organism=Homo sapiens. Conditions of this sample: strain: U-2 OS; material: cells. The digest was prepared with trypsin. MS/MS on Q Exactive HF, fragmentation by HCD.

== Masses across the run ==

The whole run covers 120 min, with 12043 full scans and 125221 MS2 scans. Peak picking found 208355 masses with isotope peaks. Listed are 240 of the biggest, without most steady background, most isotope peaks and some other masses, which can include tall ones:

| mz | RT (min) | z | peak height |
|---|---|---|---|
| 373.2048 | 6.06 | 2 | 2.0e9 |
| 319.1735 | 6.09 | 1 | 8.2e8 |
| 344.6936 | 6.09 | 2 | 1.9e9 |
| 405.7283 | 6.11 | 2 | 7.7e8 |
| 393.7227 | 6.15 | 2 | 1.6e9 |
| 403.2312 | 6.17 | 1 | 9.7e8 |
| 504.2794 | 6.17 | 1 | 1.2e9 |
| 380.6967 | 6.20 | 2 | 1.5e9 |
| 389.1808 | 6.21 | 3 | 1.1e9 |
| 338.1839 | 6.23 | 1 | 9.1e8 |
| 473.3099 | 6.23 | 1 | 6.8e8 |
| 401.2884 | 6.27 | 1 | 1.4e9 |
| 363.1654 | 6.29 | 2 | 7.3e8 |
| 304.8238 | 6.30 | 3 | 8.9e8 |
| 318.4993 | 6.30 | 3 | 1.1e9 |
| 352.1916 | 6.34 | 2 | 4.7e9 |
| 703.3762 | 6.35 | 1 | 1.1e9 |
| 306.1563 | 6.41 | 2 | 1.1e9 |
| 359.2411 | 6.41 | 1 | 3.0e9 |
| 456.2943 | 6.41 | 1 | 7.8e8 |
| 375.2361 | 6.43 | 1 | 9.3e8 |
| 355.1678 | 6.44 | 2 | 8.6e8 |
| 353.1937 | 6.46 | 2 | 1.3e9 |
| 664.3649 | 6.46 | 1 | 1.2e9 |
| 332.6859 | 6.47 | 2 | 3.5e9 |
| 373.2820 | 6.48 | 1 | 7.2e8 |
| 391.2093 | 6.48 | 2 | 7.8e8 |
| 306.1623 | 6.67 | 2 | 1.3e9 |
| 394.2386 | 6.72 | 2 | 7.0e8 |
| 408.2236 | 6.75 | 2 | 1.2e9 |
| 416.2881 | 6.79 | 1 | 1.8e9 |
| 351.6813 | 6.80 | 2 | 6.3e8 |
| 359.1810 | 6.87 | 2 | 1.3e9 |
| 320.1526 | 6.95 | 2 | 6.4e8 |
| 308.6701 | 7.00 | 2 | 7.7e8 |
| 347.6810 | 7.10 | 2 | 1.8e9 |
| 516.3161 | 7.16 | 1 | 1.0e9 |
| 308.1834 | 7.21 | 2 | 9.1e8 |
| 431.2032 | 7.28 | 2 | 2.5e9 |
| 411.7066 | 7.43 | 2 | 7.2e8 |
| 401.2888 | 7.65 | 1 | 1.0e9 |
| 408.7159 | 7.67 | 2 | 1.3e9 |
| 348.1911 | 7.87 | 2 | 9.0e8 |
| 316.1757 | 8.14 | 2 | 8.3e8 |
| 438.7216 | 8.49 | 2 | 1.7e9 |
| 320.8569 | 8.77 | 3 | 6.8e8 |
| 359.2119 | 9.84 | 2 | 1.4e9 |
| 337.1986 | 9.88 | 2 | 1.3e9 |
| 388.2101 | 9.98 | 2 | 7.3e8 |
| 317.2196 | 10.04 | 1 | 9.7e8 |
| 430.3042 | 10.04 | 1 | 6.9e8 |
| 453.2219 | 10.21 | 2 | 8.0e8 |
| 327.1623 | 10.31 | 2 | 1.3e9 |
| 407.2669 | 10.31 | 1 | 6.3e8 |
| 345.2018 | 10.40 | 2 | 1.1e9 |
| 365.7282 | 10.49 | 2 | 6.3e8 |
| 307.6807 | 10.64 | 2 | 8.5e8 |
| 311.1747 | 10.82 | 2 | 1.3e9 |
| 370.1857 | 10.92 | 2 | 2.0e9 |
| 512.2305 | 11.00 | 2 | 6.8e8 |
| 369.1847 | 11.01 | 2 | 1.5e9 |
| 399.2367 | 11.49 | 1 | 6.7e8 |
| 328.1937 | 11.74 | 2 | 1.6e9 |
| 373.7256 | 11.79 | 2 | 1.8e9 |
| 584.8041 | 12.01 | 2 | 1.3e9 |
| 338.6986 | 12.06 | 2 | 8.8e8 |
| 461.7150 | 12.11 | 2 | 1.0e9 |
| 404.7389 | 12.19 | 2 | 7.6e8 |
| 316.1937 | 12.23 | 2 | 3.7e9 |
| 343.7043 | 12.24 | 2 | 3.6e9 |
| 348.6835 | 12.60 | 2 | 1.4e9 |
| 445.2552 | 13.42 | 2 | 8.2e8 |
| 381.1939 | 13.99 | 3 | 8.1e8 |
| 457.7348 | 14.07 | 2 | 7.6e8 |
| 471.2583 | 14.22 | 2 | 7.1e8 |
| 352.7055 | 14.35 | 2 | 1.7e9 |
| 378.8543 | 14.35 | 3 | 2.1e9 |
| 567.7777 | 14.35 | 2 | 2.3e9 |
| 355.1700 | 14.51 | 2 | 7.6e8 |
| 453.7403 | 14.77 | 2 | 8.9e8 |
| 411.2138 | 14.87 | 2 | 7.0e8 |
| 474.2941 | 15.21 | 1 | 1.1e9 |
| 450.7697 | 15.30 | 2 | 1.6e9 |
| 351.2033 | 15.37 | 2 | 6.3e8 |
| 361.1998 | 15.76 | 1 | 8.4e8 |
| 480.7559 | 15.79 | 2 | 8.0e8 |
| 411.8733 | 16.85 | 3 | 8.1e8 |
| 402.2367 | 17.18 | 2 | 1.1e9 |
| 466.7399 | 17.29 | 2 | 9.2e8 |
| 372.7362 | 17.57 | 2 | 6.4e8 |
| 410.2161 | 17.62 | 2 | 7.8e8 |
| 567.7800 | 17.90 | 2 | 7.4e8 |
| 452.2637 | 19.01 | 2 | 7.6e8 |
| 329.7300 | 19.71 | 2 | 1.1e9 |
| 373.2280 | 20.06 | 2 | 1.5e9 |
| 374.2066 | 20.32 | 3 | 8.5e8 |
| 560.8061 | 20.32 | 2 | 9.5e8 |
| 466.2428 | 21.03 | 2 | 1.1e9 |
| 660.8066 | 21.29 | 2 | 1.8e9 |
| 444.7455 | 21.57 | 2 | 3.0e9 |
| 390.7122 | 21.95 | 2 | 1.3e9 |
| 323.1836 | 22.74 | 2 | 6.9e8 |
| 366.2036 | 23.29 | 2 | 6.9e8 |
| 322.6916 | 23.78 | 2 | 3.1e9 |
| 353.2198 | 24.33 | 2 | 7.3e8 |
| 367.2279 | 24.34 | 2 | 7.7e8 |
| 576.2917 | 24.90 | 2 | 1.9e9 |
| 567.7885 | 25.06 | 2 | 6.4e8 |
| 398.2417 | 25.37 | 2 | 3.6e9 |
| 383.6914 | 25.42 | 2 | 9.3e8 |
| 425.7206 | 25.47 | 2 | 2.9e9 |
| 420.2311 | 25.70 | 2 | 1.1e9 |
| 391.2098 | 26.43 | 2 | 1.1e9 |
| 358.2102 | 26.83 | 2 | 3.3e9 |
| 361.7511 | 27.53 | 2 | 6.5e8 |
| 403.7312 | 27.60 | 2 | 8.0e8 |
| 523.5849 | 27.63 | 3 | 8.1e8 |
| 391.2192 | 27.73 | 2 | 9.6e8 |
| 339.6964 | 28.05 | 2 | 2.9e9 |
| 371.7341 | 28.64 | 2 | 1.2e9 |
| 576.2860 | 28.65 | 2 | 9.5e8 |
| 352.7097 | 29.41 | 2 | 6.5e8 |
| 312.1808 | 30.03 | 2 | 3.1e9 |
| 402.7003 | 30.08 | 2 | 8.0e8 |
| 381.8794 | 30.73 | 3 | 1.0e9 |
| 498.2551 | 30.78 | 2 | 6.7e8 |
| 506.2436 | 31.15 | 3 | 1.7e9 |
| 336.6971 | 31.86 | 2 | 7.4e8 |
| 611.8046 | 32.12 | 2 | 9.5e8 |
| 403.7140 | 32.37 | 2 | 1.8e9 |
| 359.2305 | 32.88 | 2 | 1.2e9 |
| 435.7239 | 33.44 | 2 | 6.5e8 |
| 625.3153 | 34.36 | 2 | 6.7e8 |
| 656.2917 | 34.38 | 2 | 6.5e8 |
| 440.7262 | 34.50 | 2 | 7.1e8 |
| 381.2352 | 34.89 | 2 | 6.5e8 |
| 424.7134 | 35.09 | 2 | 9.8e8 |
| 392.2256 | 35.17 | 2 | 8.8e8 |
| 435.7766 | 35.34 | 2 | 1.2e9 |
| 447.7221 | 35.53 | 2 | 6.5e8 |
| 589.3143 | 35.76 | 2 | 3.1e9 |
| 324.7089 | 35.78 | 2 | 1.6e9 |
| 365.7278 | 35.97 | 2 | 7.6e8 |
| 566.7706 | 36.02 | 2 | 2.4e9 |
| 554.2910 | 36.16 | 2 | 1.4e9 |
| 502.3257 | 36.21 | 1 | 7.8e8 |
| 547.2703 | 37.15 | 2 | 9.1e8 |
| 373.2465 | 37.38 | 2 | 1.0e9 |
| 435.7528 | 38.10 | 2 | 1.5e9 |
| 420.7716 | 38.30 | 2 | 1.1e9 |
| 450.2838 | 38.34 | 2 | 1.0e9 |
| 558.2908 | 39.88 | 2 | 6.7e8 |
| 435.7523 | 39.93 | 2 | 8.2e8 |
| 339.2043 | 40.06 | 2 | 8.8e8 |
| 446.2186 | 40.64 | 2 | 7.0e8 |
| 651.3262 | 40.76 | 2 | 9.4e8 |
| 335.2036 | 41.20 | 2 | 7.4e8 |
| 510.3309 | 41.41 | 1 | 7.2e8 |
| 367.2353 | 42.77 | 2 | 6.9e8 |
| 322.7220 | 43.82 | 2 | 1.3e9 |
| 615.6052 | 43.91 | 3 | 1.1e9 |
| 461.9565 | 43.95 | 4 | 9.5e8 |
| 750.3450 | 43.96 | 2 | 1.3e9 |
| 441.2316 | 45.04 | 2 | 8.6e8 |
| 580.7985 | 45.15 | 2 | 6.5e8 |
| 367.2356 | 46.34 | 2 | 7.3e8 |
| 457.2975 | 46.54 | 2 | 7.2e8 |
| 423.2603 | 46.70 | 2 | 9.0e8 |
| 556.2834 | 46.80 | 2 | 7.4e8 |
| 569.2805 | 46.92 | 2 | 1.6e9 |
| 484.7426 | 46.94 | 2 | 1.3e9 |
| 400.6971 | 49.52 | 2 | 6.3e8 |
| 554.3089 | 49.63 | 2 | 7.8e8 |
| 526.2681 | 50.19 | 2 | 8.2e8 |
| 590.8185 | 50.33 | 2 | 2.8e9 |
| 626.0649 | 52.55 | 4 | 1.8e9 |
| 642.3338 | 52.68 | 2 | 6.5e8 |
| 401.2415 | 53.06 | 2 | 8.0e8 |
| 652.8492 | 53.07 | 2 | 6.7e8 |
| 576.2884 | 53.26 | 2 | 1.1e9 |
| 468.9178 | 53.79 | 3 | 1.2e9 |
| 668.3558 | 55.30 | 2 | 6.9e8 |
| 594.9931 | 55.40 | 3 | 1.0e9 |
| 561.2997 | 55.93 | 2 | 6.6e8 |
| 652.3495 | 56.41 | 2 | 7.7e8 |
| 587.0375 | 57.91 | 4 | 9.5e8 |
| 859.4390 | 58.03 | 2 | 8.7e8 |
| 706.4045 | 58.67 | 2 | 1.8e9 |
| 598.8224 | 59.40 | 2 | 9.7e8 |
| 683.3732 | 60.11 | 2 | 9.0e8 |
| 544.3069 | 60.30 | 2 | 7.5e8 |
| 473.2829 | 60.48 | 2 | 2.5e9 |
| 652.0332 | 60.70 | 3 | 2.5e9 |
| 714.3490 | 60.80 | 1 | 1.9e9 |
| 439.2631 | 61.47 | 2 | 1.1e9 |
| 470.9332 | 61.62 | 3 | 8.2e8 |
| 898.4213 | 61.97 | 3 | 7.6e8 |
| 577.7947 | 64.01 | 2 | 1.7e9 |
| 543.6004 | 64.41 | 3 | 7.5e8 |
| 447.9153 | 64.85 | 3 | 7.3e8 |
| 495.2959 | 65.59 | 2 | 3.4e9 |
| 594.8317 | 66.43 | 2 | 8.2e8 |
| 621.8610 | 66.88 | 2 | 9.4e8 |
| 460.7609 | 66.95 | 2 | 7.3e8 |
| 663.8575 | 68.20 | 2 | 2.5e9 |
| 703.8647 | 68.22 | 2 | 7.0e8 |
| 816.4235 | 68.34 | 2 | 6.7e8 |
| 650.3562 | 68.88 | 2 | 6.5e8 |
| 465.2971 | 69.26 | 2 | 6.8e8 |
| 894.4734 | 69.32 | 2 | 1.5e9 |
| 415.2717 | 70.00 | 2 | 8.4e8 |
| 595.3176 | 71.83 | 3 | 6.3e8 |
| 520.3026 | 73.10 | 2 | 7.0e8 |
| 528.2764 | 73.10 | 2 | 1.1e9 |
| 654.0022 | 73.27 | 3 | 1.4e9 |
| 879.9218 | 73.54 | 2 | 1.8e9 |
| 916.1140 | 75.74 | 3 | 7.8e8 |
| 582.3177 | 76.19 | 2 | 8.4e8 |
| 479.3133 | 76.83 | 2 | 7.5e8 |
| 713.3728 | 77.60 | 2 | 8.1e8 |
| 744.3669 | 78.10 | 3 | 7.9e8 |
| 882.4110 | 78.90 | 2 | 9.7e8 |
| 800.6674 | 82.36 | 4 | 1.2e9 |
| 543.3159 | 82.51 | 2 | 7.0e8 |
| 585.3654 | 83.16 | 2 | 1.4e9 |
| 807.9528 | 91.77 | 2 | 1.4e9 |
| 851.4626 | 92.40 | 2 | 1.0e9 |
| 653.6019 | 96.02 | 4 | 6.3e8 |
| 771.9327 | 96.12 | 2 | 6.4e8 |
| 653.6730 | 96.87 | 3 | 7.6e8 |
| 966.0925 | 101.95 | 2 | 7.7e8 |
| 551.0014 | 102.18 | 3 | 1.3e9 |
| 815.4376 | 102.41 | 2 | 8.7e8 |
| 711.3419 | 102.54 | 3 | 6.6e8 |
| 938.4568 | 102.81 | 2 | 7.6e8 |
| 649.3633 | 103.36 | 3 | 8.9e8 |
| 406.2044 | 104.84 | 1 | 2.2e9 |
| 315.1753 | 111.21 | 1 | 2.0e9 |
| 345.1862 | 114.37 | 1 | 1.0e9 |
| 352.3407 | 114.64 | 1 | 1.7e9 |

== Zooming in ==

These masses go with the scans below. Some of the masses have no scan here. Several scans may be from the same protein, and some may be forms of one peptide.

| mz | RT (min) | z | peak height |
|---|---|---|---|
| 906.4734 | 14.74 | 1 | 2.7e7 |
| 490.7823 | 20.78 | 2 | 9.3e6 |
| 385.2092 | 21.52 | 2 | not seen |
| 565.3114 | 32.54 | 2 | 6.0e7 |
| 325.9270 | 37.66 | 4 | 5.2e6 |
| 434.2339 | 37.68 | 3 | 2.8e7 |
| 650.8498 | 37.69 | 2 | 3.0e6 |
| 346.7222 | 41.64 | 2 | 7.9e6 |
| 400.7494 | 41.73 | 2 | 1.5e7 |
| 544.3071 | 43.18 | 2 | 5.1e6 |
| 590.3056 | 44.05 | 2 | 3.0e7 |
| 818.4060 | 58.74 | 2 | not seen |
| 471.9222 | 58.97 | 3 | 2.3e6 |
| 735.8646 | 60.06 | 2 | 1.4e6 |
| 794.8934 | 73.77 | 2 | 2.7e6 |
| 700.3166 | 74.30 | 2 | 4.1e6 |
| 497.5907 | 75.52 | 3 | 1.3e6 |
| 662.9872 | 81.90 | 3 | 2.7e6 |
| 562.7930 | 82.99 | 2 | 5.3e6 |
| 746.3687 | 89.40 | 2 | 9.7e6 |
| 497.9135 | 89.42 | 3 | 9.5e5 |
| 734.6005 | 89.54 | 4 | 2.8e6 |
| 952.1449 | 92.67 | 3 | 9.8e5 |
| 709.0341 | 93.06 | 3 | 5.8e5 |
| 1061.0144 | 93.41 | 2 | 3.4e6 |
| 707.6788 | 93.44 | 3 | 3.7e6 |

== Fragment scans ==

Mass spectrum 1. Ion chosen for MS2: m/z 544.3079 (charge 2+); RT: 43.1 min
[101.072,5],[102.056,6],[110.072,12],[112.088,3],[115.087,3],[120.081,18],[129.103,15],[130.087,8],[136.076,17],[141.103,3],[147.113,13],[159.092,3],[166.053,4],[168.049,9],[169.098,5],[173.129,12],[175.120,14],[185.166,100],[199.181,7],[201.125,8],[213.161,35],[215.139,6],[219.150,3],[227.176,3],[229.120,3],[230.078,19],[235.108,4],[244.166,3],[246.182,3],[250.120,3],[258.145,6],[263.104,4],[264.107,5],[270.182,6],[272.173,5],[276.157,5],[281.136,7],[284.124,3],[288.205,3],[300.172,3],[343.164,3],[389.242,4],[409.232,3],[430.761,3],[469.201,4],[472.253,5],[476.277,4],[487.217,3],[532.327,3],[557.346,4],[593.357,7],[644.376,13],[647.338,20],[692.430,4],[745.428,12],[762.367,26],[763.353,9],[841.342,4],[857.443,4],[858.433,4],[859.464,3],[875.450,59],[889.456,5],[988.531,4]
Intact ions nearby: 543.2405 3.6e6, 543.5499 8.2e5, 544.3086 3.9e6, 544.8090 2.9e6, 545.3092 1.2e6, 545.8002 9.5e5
Fragment annotation: 147.113 is y1 +K | 276.157 is y2 +E | 389.242 is y3 +L | 476.277 is y4 +S | 647.338 is y6 +GN | 762.367 is y7 +D | 875.450 is y8 +L | 988.531 is y9 +I | 213.161 is b2 +VI | 129.103 is y1-18 | 130.087 is y1-17 | 258.145 is y2-18 | 857.443 is y8-18 | 858.433 is y8-17 | 185.166 is a2 | 173.129 is internal SL-28 | 199.181 is internal IL-28 | 201.125 is internal SL | 227.176 is internal IL | 229.120 is internal LD | 102.056 is immonium E
Assignment: VILDGNSLEK (confidence 99%)
From: Prostaglandin reductase 2 (PTGR2, Q8N8N7)
Probably mixed in: DNLTSATLPR/2 at m/z 544.29, with 175.120 is y1 | 230.078 is b2 | 272.173 is y2 | 343.164 is b3 | 557.346 is y5 | 644.376 is y6 | 745.428 is y7

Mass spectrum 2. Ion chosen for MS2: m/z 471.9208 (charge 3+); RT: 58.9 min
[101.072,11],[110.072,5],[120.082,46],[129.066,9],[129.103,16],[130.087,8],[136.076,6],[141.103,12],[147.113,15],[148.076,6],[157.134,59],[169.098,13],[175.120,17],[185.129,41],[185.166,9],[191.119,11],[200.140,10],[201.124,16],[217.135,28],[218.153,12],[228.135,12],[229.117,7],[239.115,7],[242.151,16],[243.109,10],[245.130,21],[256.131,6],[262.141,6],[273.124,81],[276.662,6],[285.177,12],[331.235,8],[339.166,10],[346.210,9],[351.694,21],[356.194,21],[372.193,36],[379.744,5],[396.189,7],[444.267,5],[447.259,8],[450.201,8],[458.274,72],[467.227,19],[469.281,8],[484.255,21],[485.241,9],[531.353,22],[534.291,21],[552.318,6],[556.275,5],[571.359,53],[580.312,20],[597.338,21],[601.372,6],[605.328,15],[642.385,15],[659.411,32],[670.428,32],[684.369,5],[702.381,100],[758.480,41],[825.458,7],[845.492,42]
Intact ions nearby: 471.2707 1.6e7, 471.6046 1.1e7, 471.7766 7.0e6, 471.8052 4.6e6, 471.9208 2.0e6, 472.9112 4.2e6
Fragment annotation: 175.120 is y1 +R | 601.372 is y5 | 825.458 is y7 +SH | 191.119 is a2 | 110.072 is immonium H | 120.082 is immonium F
Assignment: FADLAASHLEAIR (confidence 60%)
From: Tumor suppressor candidate gene 1 protein (TUSC1, Q2TAM9), if the peptide is right
Probably mixed in: GALQNIIPASTGAAK/3 at m/z 471.27, with 129.066 is b2 | 147.113 is y1 | 242.151 is b3 | 346.210 is y4 | 447.259 is y5 | 484.255 is b5 | 534.291 is y6 | 597.338 is b6 | 605.328 is y7 | 702.381 is y8

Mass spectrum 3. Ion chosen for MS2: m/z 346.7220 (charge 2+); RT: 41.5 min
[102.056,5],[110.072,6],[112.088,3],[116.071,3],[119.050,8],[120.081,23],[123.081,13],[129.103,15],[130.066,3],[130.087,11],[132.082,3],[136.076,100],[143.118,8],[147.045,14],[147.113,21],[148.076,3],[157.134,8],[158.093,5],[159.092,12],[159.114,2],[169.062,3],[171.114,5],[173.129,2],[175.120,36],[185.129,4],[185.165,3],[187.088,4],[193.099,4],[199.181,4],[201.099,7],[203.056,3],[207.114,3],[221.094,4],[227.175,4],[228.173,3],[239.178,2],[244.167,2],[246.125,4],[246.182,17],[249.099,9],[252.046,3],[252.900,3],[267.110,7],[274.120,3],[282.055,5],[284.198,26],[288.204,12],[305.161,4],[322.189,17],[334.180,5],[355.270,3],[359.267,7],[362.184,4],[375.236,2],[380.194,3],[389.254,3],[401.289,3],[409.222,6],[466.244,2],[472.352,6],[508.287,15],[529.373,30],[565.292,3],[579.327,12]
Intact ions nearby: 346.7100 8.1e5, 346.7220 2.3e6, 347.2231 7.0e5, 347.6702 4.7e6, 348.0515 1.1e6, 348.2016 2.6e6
Fragment annotation: none
Assignment: unidentified

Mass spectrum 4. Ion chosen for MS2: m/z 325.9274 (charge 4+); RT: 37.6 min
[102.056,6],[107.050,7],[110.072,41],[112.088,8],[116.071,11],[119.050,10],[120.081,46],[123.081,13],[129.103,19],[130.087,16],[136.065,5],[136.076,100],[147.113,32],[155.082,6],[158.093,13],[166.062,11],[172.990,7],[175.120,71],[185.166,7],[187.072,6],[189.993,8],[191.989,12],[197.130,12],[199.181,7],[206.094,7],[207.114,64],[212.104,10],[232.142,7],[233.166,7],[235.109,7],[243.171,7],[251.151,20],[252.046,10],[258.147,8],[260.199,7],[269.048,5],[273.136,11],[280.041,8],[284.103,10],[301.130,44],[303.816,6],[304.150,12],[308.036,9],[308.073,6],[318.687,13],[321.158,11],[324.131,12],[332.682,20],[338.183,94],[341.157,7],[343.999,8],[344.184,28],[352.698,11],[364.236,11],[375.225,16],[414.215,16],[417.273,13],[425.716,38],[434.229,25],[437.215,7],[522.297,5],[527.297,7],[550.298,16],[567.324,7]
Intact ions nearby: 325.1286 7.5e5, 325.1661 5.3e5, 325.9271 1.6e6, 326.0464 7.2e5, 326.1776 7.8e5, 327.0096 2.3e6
Fragment annotation: 175.120 is y1 +R | 338.183 is y2 +Y | 301.130 is b2 +YH | 414.215 is b3 +I | 527.297 is b4 +I | 332.682 is b5^2 +H | 425.716 is b7^2 +AD | 158.093 is y1-17 | 321.158 is y2-17 | 273.136 is a2 | 434.229 is prec^3 | 187.072 is internal AD | 251.151 is internal HI | 324.131 is internal HAD | 364.236 is internal HII | 437.215 is internal IHAD | 110.072 is immonium H | 112.088 is immonium R-17 | 136.076 is immonium Y
Assignment: YHIIHADIYR (confidence 99%)
From: Methionine--tRNA ligase, cytoplasmic (MARS1, P56192)

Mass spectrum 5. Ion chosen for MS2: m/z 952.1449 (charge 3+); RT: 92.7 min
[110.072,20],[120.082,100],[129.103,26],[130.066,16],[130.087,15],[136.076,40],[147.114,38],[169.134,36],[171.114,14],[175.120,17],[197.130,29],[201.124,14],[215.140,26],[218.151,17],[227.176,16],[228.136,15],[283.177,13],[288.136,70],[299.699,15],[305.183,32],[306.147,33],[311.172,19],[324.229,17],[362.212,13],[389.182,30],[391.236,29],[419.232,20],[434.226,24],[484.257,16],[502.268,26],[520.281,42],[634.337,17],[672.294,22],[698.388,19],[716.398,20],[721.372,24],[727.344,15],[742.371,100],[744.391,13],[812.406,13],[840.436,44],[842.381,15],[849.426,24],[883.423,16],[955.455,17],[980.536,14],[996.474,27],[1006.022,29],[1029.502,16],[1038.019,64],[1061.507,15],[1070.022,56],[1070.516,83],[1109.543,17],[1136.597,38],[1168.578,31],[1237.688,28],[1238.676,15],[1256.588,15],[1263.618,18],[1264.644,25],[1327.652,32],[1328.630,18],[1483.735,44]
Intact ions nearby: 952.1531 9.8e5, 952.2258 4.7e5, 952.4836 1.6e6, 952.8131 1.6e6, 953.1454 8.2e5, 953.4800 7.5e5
Fragment annotation: 147.114 is y1 +K | 218.151 is y2 +A | 305.183 is y3 +S | 434.226 is y4 +E | 634.337 is y6 +TV | 721.372 is y7 +S | 849.426 is y8 +Q | 996.474 is y9 +M[Oxidation] | 1109.543 is y10 +L | 1070.022 is y21^2 | 306.147 is b3 +ASF | 419.232 is b4 +I | 520.281 is b5 +T | 716.398 is b7 +PV | 129.103 is y1-18 | 130.087 is y1-17 | 201.124 is y2-17 | 955.455 is y18-18^2 | 1038.019 is y21-64^2 | 1061.507 is y21-17^2 | 288.136 is b3-18 | 502.268 is b5-18 | 698.388 is b7-18 | 391.236 is a4 | 311.172 is internal VPGG | 362.212 is internal FIT | 120.082 is immonium F | 1070.516 is y21^2+i
Assignment: ASFITPVPGGVGPMTVAM[Dioxidation]LM[Oxidation]QSTVESAK (confidence 35%)
From: C-1-tetrahydrofolate synthase, cytoplasmic (MTHFD1, P11586), if the peptide is right

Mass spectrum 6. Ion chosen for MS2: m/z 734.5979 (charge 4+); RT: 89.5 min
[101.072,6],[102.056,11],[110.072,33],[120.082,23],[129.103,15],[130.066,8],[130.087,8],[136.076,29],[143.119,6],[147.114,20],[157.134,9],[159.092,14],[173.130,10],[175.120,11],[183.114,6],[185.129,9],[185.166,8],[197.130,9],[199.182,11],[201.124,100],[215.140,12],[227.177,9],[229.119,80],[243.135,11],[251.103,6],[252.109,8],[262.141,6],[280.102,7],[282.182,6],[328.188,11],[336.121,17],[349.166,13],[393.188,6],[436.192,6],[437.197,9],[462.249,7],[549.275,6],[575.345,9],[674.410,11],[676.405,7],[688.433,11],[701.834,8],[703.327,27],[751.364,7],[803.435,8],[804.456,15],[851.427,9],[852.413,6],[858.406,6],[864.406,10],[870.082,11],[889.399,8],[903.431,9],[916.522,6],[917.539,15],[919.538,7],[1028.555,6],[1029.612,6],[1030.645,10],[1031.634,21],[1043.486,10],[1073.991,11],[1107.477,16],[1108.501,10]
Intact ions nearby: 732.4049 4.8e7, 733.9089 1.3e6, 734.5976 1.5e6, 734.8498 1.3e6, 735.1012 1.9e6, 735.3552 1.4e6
Fragment annotation: 147.114 is y1 +K | 262.141 is y2 +D | 349.166 is y3 +S | 703.327 is y6 +PEQ | 889.399 is y7 +W | 1107.477 is y9 +AM[Oxidation] | 1073.991 is y17^2 | 870.082 is y21^3 | 229.119 is b2 +DL | 328.188 is b3 +V | 129.103 is y1-18 | 130.087 is y1-17 | 1043.486 is y9-64 | 858.406 is y14-18^2 | 1108.501 is b18-17^2 | 201.124 is a2 | 197.130 is internal VP | 251.103 is internal SY | 252.109 is internal NH | 462.249 is internal PNHL | 101.072 is immonium Q | 102.056 is immonium E | 110.072 is immonium H | 136.076 is immonium Y | 159.092 is immonium W
Assignment: DLVPNHLSYYLYNHVAM[Oxidation]WPEQSDK (confidence 90%)
From: Leucine--tRNA ligase, cytoplasmic (LARS1, Q9P2J5)

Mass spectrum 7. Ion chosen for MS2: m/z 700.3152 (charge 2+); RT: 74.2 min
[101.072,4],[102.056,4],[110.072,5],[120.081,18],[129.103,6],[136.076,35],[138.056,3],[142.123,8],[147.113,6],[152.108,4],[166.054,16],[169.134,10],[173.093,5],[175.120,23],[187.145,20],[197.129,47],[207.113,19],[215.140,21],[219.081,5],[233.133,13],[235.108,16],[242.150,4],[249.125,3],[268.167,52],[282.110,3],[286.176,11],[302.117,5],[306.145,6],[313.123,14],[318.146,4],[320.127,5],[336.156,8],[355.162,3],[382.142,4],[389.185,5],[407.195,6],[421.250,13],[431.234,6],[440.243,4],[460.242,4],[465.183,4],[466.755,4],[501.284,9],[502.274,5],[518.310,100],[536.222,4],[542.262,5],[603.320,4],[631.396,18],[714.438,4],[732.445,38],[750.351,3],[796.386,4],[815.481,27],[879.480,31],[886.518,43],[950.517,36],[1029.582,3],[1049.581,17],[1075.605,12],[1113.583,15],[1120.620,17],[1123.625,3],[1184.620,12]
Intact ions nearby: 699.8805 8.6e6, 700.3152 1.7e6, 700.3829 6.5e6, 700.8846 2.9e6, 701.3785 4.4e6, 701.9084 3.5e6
Fragment annotation: none
Assignment: no confident match

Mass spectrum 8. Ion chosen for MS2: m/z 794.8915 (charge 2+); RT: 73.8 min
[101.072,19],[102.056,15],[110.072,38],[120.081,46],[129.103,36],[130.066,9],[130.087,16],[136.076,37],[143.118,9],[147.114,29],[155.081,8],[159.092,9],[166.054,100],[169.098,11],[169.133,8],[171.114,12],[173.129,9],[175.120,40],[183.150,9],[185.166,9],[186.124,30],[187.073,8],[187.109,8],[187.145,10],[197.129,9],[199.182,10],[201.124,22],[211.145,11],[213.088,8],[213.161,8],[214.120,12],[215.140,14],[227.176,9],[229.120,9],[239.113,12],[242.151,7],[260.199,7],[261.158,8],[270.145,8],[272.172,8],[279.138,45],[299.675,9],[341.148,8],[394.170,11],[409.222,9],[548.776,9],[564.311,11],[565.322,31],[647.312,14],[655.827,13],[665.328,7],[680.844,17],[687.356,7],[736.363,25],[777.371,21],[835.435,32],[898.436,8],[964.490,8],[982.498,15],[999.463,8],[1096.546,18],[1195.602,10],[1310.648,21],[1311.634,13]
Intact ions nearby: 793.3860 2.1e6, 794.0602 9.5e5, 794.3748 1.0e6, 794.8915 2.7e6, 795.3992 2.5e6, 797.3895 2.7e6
Fragment annotation: 166.054 is y1 +M[Oxidation] | 279.138 is y2 +L | 394.170 is y3 +D | 665.328 is b6 | 736.363 is b7 +A | 835.435 is b8 +V | 982.498 is b9 +F | 1096.546 is b10 +N | 548.776 is b10^2 | 1195.602 is b11 +V | 1310.648 is b12 +D | 655.827 is b12^2 | 215.140 is y2-64 | 647.312 is b6-18 | 964.490 is b9-18 | 171.114 is a2 | 173.129 is internal IS-28 | 183.150 is internal PI-28 | 186.124 is internal NV-28 | 201.124 is internal IS | 211.145 is internal PI | 214.120 is internal NV | 229.120 is internal DL | 102.056 is immonium E | 110.072 is immonium H | 120.081 is immonium F
Assignment: TPISEHAVFNVDLM[Oxidation] (confidence 75%) / TIPSEHAVFNVDLM[Oxidation] (confidence 25%)
From: Leucine--tRNA ligase, cytoplasmic (LARS1, Q9P2J5), if the peptide is right

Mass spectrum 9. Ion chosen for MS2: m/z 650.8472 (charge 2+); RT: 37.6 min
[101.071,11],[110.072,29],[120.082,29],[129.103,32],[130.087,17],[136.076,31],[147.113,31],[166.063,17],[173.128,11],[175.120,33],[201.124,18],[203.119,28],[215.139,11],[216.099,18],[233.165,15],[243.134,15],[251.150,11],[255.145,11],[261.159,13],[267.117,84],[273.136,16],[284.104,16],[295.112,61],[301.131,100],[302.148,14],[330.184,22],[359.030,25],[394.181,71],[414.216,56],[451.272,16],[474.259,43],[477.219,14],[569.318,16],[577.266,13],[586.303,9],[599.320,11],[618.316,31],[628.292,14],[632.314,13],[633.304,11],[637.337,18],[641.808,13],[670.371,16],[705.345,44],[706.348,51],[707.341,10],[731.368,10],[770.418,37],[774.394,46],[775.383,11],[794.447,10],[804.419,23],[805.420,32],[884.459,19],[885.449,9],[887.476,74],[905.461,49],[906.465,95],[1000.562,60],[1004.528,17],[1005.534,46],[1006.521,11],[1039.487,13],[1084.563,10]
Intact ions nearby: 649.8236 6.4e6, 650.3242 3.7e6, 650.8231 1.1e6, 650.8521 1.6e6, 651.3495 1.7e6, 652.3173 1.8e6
Same neutral mass as scan 4, in a different charge state and at about the same time. The peaks in common include scan 4's b2, b3 and y1.
Fragment annotation: 175.120 is y1 +R | 451.272 is y3 +IY | 637.337 is y5 +AD | 774.394 is y6 +H | 887.476 is y7 +I | 1000.562 is y8 +I | 569.318 is y9^2 +H | 301.131 is b2 +YH | 414.216 is b3 +I | 273.136 is a2 | 110.072 is immonium H | 136.076 is immonium Y
Assignment: YHIIHADIYR (confidence 99%)
From: Methionine--tRNA ligase, cytoplasmic (MARS1, P56192)

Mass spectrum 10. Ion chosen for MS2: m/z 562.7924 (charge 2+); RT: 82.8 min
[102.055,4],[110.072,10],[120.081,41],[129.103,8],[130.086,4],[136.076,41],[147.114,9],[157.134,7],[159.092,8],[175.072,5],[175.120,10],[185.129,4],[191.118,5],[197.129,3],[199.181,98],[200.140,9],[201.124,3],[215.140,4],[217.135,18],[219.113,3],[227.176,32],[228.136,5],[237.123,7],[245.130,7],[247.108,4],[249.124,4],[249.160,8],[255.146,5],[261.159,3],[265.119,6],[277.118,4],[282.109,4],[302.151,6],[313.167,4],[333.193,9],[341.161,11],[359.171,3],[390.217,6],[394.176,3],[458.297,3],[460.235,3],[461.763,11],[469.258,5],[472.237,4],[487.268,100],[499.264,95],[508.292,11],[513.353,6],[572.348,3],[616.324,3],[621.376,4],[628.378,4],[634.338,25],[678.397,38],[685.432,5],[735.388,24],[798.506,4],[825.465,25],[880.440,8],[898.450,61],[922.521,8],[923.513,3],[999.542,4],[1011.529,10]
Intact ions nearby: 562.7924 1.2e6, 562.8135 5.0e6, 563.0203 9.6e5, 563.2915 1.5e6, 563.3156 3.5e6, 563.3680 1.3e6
Fragment annotation: 175.120 is y1 +R | 508.292 is y4 +SFV | 621.376 is y5 +L | 678.397 is y6 +G | 825.465 is y7 +F | 922.521 is y8 +P | 461.763 is y8^2 | 282.109 is b3-18 | 175.072 is a2 | 120.081 is immonium F
Assignment: DSPFGLSFVR (confidence 90%)
From: DNA repair protein XRCC1 (XRCC1, P18887)

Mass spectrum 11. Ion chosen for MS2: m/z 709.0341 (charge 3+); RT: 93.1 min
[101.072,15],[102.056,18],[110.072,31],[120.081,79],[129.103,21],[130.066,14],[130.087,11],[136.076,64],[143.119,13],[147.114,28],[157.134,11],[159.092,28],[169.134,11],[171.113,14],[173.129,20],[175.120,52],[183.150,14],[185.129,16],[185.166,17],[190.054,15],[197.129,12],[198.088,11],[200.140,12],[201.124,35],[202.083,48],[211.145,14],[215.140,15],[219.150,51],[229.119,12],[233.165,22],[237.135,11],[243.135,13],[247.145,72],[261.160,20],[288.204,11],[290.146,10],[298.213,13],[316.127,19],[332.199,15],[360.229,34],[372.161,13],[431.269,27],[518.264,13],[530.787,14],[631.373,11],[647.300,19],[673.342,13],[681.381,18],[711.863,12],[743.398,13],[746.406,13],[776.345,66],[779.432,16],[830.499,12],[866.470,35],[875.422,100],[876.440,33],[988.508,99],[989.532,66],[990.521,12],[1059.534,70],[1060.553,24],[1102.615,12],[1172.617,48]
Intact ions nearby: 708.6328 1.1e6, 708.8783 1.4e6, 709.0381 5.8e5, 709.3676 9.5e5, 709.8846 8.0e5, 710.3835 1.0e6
Fragment annotation: 147.114 is y1 +K | 779.432 is y7 | 866.470 is y8 +S | 243.135 is b2 +EL | 129.103 is y1-18 | 130.087 is y1-17 | 989.532 is y19-18^2 | 372.161 is b3-18 | 102.056 is a1 | 215.140 is a2 | 136.076 is immonium Y
Assignment: ELM[Oxidation]GEEILGASLSAPLTSYK (confidence 60%)
From: Leucine--tRNA ligase, cytoplasmic (LARS1, Q9P2J5), if the peptide is right

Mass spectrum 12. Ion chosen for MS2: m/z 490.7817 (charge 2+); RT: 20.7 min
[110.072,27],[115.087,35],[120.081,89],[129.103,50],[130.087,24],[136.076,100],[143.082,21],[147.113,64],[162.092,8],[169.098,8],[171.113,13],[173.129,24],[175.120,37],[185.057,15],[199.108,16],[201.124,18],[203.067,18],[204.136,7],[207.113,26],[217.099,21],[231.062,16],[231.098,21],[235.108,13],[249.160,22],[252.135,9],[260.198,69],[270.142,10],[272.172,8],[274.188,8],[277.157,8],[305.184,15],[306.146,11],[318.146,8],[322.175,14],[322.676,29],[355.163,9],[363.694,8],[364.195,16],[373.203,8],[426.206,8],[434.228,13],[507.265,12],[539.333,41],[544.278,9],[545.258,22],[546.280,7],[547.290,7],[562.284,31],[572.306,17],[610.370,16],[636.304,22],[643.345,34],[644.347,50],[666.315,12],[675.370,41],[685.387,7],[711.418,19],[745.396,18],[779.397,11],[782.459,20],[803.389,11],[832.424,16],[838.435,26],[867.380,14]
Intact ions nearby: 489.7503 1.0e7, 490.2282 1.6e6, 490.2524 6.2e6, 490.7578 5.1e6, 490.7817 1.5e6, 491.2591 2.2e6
Fragment annotation: 175.120 is y1 +R | 539.333 is y5 | 610.370 is y6 +A | 711.418 is y7 +T | 782.459 is y8 +A | 199.108 is b2 +TP | 252.135 is b3-18 | 171.113 is a2
Assignment: TPATAPVPAR (confidence 90%)
From: DNA repair protein XRCC1 (XRCC1, P18887)

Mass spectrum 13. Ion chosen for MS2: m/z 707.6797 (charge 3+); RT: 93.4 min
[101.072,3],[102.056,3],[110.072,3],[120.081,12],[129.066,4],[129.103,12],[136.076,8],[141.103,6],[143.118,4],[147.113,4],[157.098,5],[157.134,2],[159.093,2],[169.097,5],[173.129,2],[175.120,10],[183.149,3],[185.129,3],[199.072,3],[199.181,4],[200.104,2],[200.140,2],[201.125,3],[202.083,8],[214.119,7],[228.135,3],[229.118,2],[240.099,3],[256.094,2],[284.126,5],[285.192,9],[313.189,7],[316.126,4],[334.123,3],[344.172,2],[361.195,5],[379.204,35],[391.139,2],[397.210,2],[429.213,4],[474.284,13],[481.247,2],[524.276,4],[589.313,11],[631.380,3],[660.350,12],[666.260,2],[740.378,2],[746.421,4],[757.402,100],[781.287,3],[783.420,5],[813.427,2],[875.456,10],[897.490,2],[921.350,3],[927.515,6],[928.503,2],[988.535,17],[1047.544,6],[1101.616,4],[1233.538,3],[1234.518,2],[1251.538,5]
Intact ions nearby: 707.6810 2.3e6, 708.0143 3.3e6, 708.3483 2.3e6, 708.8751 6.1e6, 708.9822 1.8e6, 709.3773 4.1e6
Fragment annotation: 175.120 is y1 +R | 474.284 is y3 +IW | 589.313 is y4 +D | 660.350 is y5 +A | 757.402 is y6 +P | 379.204 is y6^2 | 927.515 is y8 +GI | 157.098 is b2 +GV | 214.119 is b3 +G | 313.189 is b4 +V | 1251.538 is b13 | 344.172 is y2-17 | 740.378 is y6-17 | 1234.518 is b13-17 | 129.103 is a2 | 285.192 is a4 | 141.103 is internal PA-28 | 169.097 is internal PA | 200.104 is internal AQ | 201.125 is internal DI-28 | 229.118 is internal DI | 284.126 is internal PAD | 397.210 is internal IPAD | 101.072 is immonium Q | 120.081 is immonium F | 159.093 is immonium W
Assignment: GVGVFGDM[Oxidation]AQDTGIPADIWR (confidence 99%)
From: Methionine--tRNA ligase, cytoplasmic (MARS1, P56192)

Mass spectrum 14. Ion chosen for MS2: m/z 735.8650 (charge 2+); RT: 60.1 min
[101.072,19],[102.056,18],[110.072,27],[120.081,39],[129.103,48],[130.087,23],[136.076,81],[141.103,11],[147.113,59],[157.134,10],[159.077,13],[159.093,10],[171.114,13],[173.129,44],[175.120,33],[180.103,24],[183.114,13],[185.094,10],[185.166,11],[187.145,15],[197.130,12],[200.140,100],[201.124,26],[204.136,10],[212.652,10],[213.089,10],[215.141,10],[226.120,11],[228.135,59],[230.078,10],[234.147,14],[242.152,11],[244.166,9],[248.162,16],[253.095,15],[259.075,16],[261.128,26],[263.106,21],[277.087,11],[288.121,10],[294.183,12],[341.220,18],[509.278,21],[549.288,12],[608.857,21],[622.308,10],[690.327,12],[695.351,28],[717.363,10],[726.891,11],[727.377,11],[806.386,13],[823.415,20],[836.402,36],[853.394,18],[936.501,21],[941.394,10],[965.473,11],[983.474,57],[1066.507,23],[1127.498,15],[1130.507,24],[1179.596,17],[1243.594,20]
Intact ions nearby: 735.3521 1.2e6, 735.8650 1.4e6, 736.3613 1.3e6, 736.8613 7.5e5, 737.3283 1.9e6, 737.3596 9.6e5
Fragment annotation: 147.113 is y1 +K | 248.162 is y2 +T | 549.288 is y5 +TEA | 836.402 is y8 +TGE | 983.474 is y9 +F | 1130.507 is y10 +M[Oxidation] | 1243.594 is y11 +L | 228.135 is b2 +NI | 341.220 is b3 +L | 129.103 is y1-18 | 130.087 is y1-17 | 1066.507 is y10-64 | 1179.596 is y11-64 | 200.140 is a2 | 288.121 is internal TGE | 102.056 is immonium E | 120.081 is immonium F
Assignment: NILM[Oxidation]FTGETEATK (confidence 99%)
From: RNA polymerase-associated protein CTR9 homolog (CTR9, Q6PD62)

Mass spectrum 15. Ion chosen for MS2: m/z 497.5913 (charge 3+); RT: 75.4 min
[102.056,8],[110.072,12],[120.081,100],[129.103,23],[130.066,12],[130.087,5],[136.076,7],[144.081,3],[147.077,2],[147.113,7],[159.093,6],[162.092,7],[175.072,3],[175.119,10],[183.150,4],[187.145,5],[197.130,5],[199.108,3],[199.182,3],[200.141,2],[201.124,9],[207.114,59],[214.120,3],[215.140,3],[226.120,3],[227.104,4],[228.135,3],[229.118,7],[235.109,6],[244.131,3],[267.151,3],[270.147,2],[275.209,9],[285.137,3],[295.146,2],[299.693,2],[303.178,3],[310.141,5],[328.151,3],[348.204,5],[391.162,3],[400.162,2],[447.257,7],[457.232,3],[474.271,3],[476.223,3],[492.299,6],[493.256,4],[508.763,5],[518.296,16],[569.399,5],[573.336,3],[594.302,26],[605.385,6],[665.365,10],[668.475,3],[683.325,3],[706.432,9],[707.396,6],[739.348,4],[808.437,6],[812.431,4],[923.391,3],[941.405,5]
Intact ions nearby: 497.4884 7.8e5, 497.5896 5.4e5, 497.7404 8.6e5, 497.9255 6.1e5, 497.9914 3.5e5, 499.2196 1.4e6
Fragment annotation: 175.119 is y1 +R | 303.178 is y2 +Q | 493.256 is y3 +W[Trp->Kynurenin] | 594.302 is y4 +T | 707.396 is y5 +I | 808.437 is y6 +T | 229.118 is b2 +LD | 457.232 is b4 +ID | 683.325 is b6 +PE | 476.223 is y3-17 | 508.763 is y8-18^2 | 201.124 is a2 | 102.056 is immonium E | 159.093 is immonium W
Assignment: LDIDPETITW[Trp->Kynurenin]QR (confidence 90%)
From: C-1-tetrahydrofolate synthase, cytoplasmic (MTHFD1, P11586)

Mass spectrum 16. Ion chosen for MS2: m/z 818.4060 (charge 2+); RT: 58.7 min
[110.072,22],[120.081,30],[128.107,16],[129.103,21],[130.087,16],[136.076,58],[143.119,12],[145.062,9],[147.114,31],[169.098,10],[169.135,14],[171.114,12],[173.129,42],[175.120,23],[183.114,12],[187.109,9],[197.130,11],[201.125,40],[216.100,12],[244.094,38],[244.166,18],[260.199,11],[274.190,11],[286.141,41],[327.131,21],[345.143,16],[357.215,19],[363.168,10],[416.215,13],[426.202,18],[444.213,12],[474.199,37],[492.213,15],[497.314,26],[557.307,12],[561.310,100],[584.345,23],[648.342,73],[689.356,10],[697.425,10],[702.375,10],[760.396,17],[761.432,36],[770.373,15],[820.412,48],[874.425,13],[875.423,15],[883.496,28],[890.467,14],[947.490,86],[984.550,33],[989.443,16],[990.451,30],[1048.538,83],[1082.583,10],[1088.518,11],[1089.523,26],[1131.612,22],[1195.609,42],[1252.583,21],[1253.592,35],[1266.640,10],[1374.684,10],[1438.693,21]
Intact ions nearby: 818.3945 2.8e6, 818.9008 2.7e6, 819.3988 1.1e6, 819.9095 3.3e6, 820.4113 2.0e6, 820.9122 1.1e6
Fragment annotation: none
Assignment: no confident match

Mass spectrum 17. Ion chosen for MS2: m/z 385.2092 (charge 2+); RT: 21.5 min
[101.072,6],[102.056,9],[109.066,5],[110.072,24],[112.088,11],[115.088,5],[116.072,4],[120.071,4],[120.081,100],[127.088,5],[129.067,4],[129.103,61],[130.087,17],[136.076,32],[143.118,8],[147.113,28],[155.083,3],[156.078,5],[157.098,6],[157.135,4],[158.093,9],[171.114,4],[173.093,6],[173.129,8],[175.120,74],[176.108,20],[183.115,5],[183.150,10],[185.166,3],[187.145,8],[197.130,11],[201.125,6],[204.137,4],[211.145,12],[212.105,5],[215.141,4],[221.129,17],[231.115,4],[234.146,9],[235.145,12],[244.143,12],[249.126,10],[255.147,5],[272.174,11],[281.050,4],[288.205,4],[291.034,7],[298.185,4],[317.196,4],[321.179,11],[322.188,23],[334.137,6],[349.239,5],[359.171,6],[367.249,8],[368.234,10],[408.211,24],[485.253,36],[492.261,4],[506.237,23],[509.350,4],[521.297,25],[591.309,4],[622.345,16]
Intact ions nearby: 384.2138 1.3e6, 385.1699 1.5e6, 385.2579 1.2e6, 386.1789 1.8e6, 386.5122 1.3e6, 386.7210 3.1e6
Fragment annotation: 147.113 is y1 +K | 234.146 is y2 +S | 321.179 is y3 +S | 408.211 is y4 +S | 521.297 is y5 +I | 622.345 is y6 +T | 249.126 is b2 +FT | 129.103 is y1-18 | 130.087 is y1-17 | 231.115 is b2-18 | 221.129 is a2 | 120.081 is immonium F
Assignment: FTISSSK (confidence 99%)
From: Isoform 2 of Myb-binding protein 1A (MYBBP1A, Q9BQG0-2)

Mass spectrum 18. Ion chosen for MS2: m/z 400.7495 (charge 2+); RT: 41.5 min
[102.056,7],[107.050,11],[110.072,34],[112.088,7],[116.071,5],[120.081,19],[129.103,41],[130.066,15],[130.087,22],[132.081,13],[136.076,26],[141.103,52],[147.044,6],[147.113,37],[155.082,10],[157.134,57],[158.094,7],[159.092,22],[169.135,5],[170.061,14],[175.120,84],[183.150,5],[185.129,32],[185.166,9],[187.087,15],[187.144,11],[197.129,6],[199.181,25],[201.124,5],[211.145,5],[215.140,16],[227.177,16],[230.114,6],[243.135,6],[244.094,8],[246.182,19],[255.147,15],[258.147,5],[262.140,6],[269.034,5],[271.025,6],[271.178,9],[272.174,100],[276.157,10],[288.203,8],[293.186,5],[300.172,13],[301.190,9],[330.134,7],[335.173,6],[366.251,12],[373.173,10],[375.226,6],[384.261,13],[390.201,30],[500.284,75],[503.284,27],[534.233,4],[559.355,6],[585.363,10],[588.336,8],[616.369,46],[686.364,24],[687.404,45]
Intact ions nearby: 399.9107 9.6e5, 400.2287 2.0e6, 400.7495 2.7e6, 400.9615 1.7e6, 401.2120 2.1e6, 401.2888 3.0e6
Fragment annotation: 147.113 is y1 +K | 276.157 is y2 +E | 390.201 is y3 +N | 503.284 is y4 +L | 616.369 is y5 +L | 687.404 is y6 +A | 185.129 is b2 +LA | 129.103 is y1-18 | 130.087 is y1-17 | 258.147 is y2-18 | 373.173 is y3-17 | 300.172 is y5-17^2 | 157.134 is a2 | 102.056 is immonium E
Assignment: LALLNEK (confidence 90%)

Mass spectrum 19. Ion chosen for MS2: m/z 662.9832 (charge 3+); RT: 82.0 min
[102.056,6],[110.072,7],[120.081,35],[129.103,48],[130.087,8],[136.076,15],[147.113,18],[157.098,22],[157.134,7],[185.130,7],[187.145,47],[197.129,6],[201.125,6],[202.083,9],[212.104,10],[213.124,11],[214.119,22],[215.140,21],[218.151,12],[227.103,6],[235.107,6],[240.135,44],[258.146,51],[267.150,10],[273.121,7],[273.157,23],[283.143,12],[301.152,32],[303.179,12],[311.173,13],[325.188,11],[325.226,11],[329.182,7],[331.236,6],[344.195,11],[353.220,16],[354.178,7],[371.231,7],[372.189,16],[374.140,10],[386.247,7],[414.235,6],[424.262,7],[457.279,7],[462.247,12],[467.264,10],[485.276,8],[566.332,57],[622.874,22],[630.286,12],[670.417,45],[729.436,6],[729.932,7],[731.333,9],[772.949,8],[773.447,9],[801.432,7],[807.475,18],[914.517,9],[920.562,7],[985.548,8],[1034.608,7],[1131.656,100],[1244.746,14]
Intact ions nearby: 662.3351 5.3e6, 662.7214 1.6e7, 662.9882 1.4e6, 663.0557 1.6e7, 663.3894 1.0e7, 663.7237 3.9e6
Fragment annotation: 303.179 is y2 +QR | 630.286 is y5 +PDD | 731.333 is y6 +T | 267.150 is a2 | 102.056 is immonium E | 120.081 is immonium F | 136.076 is immonium Y
Assignment: FFGGYVPEM[Oxidation]VLTPDDQR (confidence 60%)
From: Methionine--tRNA ligase, cytoplasmic (MARS1, P56192), if the peptide is right

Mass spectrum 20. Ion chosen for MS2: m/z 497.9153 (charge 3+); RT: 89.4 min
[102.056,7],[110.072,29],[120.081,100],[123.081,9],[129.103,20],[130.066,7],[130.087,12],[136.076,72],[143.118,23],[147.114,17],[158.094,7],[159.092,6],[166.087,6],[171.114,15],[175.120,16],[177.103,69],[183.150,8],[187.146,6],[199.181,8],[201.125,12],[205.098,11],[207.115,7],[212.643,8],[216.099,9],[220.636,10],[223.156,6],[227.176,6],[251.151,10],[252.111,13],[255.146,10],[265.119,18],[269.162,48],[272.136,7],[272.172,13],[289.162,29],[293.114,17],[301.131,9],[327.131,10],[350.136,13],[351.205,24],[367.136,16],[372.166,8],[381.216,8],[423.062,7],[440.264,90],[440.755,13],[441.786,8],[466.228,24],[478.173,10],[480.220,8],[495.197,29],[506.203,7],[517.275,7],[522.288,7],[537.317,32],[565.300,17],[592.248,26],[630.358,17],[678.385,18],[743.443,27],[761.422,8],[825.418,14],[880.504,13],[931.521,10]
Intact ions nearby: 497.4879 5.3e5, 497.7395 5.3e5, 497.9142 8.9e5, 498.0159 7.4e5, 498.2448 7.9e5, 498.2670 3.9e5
Fragment annotation: 147.114 is y1 +K | 351.205 is y3 +GF | 466.228 is y4 +D | 565.300 is y5 +V | 678.385 is y6 +L | 825.418 is y7 +M[Oxidation] | 205.098 is b2 +GF | 129.103 is y1-18 | 130.087 is y1-17 | 761.422 is y7-64 | 177.103 is a2 | 350.136 is internal YEG | 102.056 is immonium E | 120.081 is immonium F | 136.076 is immonium Y
Assignment: GFYEGIM[Oxidation]LVDGFK (confidence 99%)
From: Leucine--tRNA ligase, cytoplasmic (LARS1, Q9P2J5)
Probably mixed in: NHQDPLAVAYHLIIDNR/4 at m/z 498.02, with 175.120 is y1 | 252.111 is b2 | 289.162 is y2 | 495.197 is b4 | 517.275 is y4 | 592.248 is b5 | 630.358 is y5 | 743.443 is y6 | 880.504 is y7

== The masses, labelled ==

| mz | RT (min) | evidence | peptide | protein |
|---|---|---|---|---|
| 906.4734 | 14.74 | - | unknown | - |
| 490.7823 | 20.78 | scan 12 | TPATAPVPAR | XRCC1 |
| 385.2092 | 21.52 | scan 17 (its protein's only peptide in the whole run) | FTISSSK | MYBBP1A (rests on one peptide) |
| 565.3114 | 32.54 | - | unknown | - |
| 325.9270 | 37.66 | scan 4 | YHIIHADIYR | MARS1 |
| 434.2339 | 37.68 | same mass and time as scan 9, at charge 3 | YHIIHADIYR | MARS1 |
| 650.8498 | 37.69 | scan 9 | YHIIHADIYR | MARS1 |
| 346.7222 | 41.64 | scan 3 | unknown | - |
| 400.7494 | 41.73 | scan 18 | LALLNEK | - |
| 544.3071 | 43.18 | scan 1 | VILDGNSLEK | PTGR2 |
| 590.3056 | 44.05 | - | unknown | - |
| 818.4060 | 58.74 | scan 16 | unknown | - |
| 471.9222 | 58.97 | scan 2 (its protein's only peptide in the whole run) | FADLAASHLEAIR (uncertain) | TUSC1, if the peptide is right (rests on one peptide) |
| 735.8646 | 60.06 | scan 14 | NILM[Oxidation]FTGETEATK | CTR9 |
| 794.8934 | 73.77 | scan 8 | TPISEHAVFNVDLM[Oxidation] (uncertain) | LARS1, if the peptide is right |
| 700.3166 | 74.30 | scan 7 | unknown | - |
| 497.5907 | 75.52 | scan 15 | LDIDPETITW[Trp->Kynurenin]QR | MTHFD1 |
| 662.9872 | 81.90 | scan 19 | FFGGYVPEM[Oxidation]VLTPDDQR (uncertain) | MARS1, if the peptide is right |
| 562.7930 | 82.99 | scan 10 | DSPFGLSFVR | XRCC1 |
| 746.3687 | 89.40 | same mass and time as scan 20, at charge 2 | GFYEGIM[Oxidation]LVDGFK | LARS1 |
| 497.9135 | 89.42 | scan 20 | GFYEGIM[Oxidation]LVDGFK | LARS1 |
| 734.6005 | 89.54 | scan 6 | DLVPNHLSYYLYNHVAM[Oxidation]WPEQSDK | LARS1 |
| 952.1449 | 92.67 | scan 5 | ASFITPVPGGVGPMTVAM[Dioxidation]LM[Oxidation]QSTVESAK (only a guess) | MTHFD1, if the peptide is right |
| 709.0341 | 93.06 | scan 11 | ELM[Oxidation]GEEILGASLSAPLTSYK (uncertain) | LARS1, if the peptide is right |
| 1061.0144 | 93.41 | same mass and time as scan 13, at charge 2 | GVGVFGDM[Oxidation]AQDTGIPADIWR | MARS1 |
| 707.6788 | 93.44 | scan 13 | GVGVFGDM[Oxidation]AQDTGIPADIWR | MARS1 |

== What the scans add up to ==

- Scans 4, 9 and 13: 2 peptides of Methionine--tRNA ligase, cytoplasmic (MARS1, P56192). These scans cover residues 336-345 and 599-618 of its 900 residues. Scan 19 may belong here too.
- Scans 6 and 20: 2 peptides of Leucine--tRNA ligase, cytoplasmic (LARS1, Q9P2J5). These scans cover residues 471-483 and 676-699 of its 1176 residues. Scans 8 and 11 may belong here too.
- Scans 10 and 12: 2 peptides of DNA repair protein XRCC1 (XRCC1, P18887). These scans cover residues 139-148 and 281-290 of its 633 residues.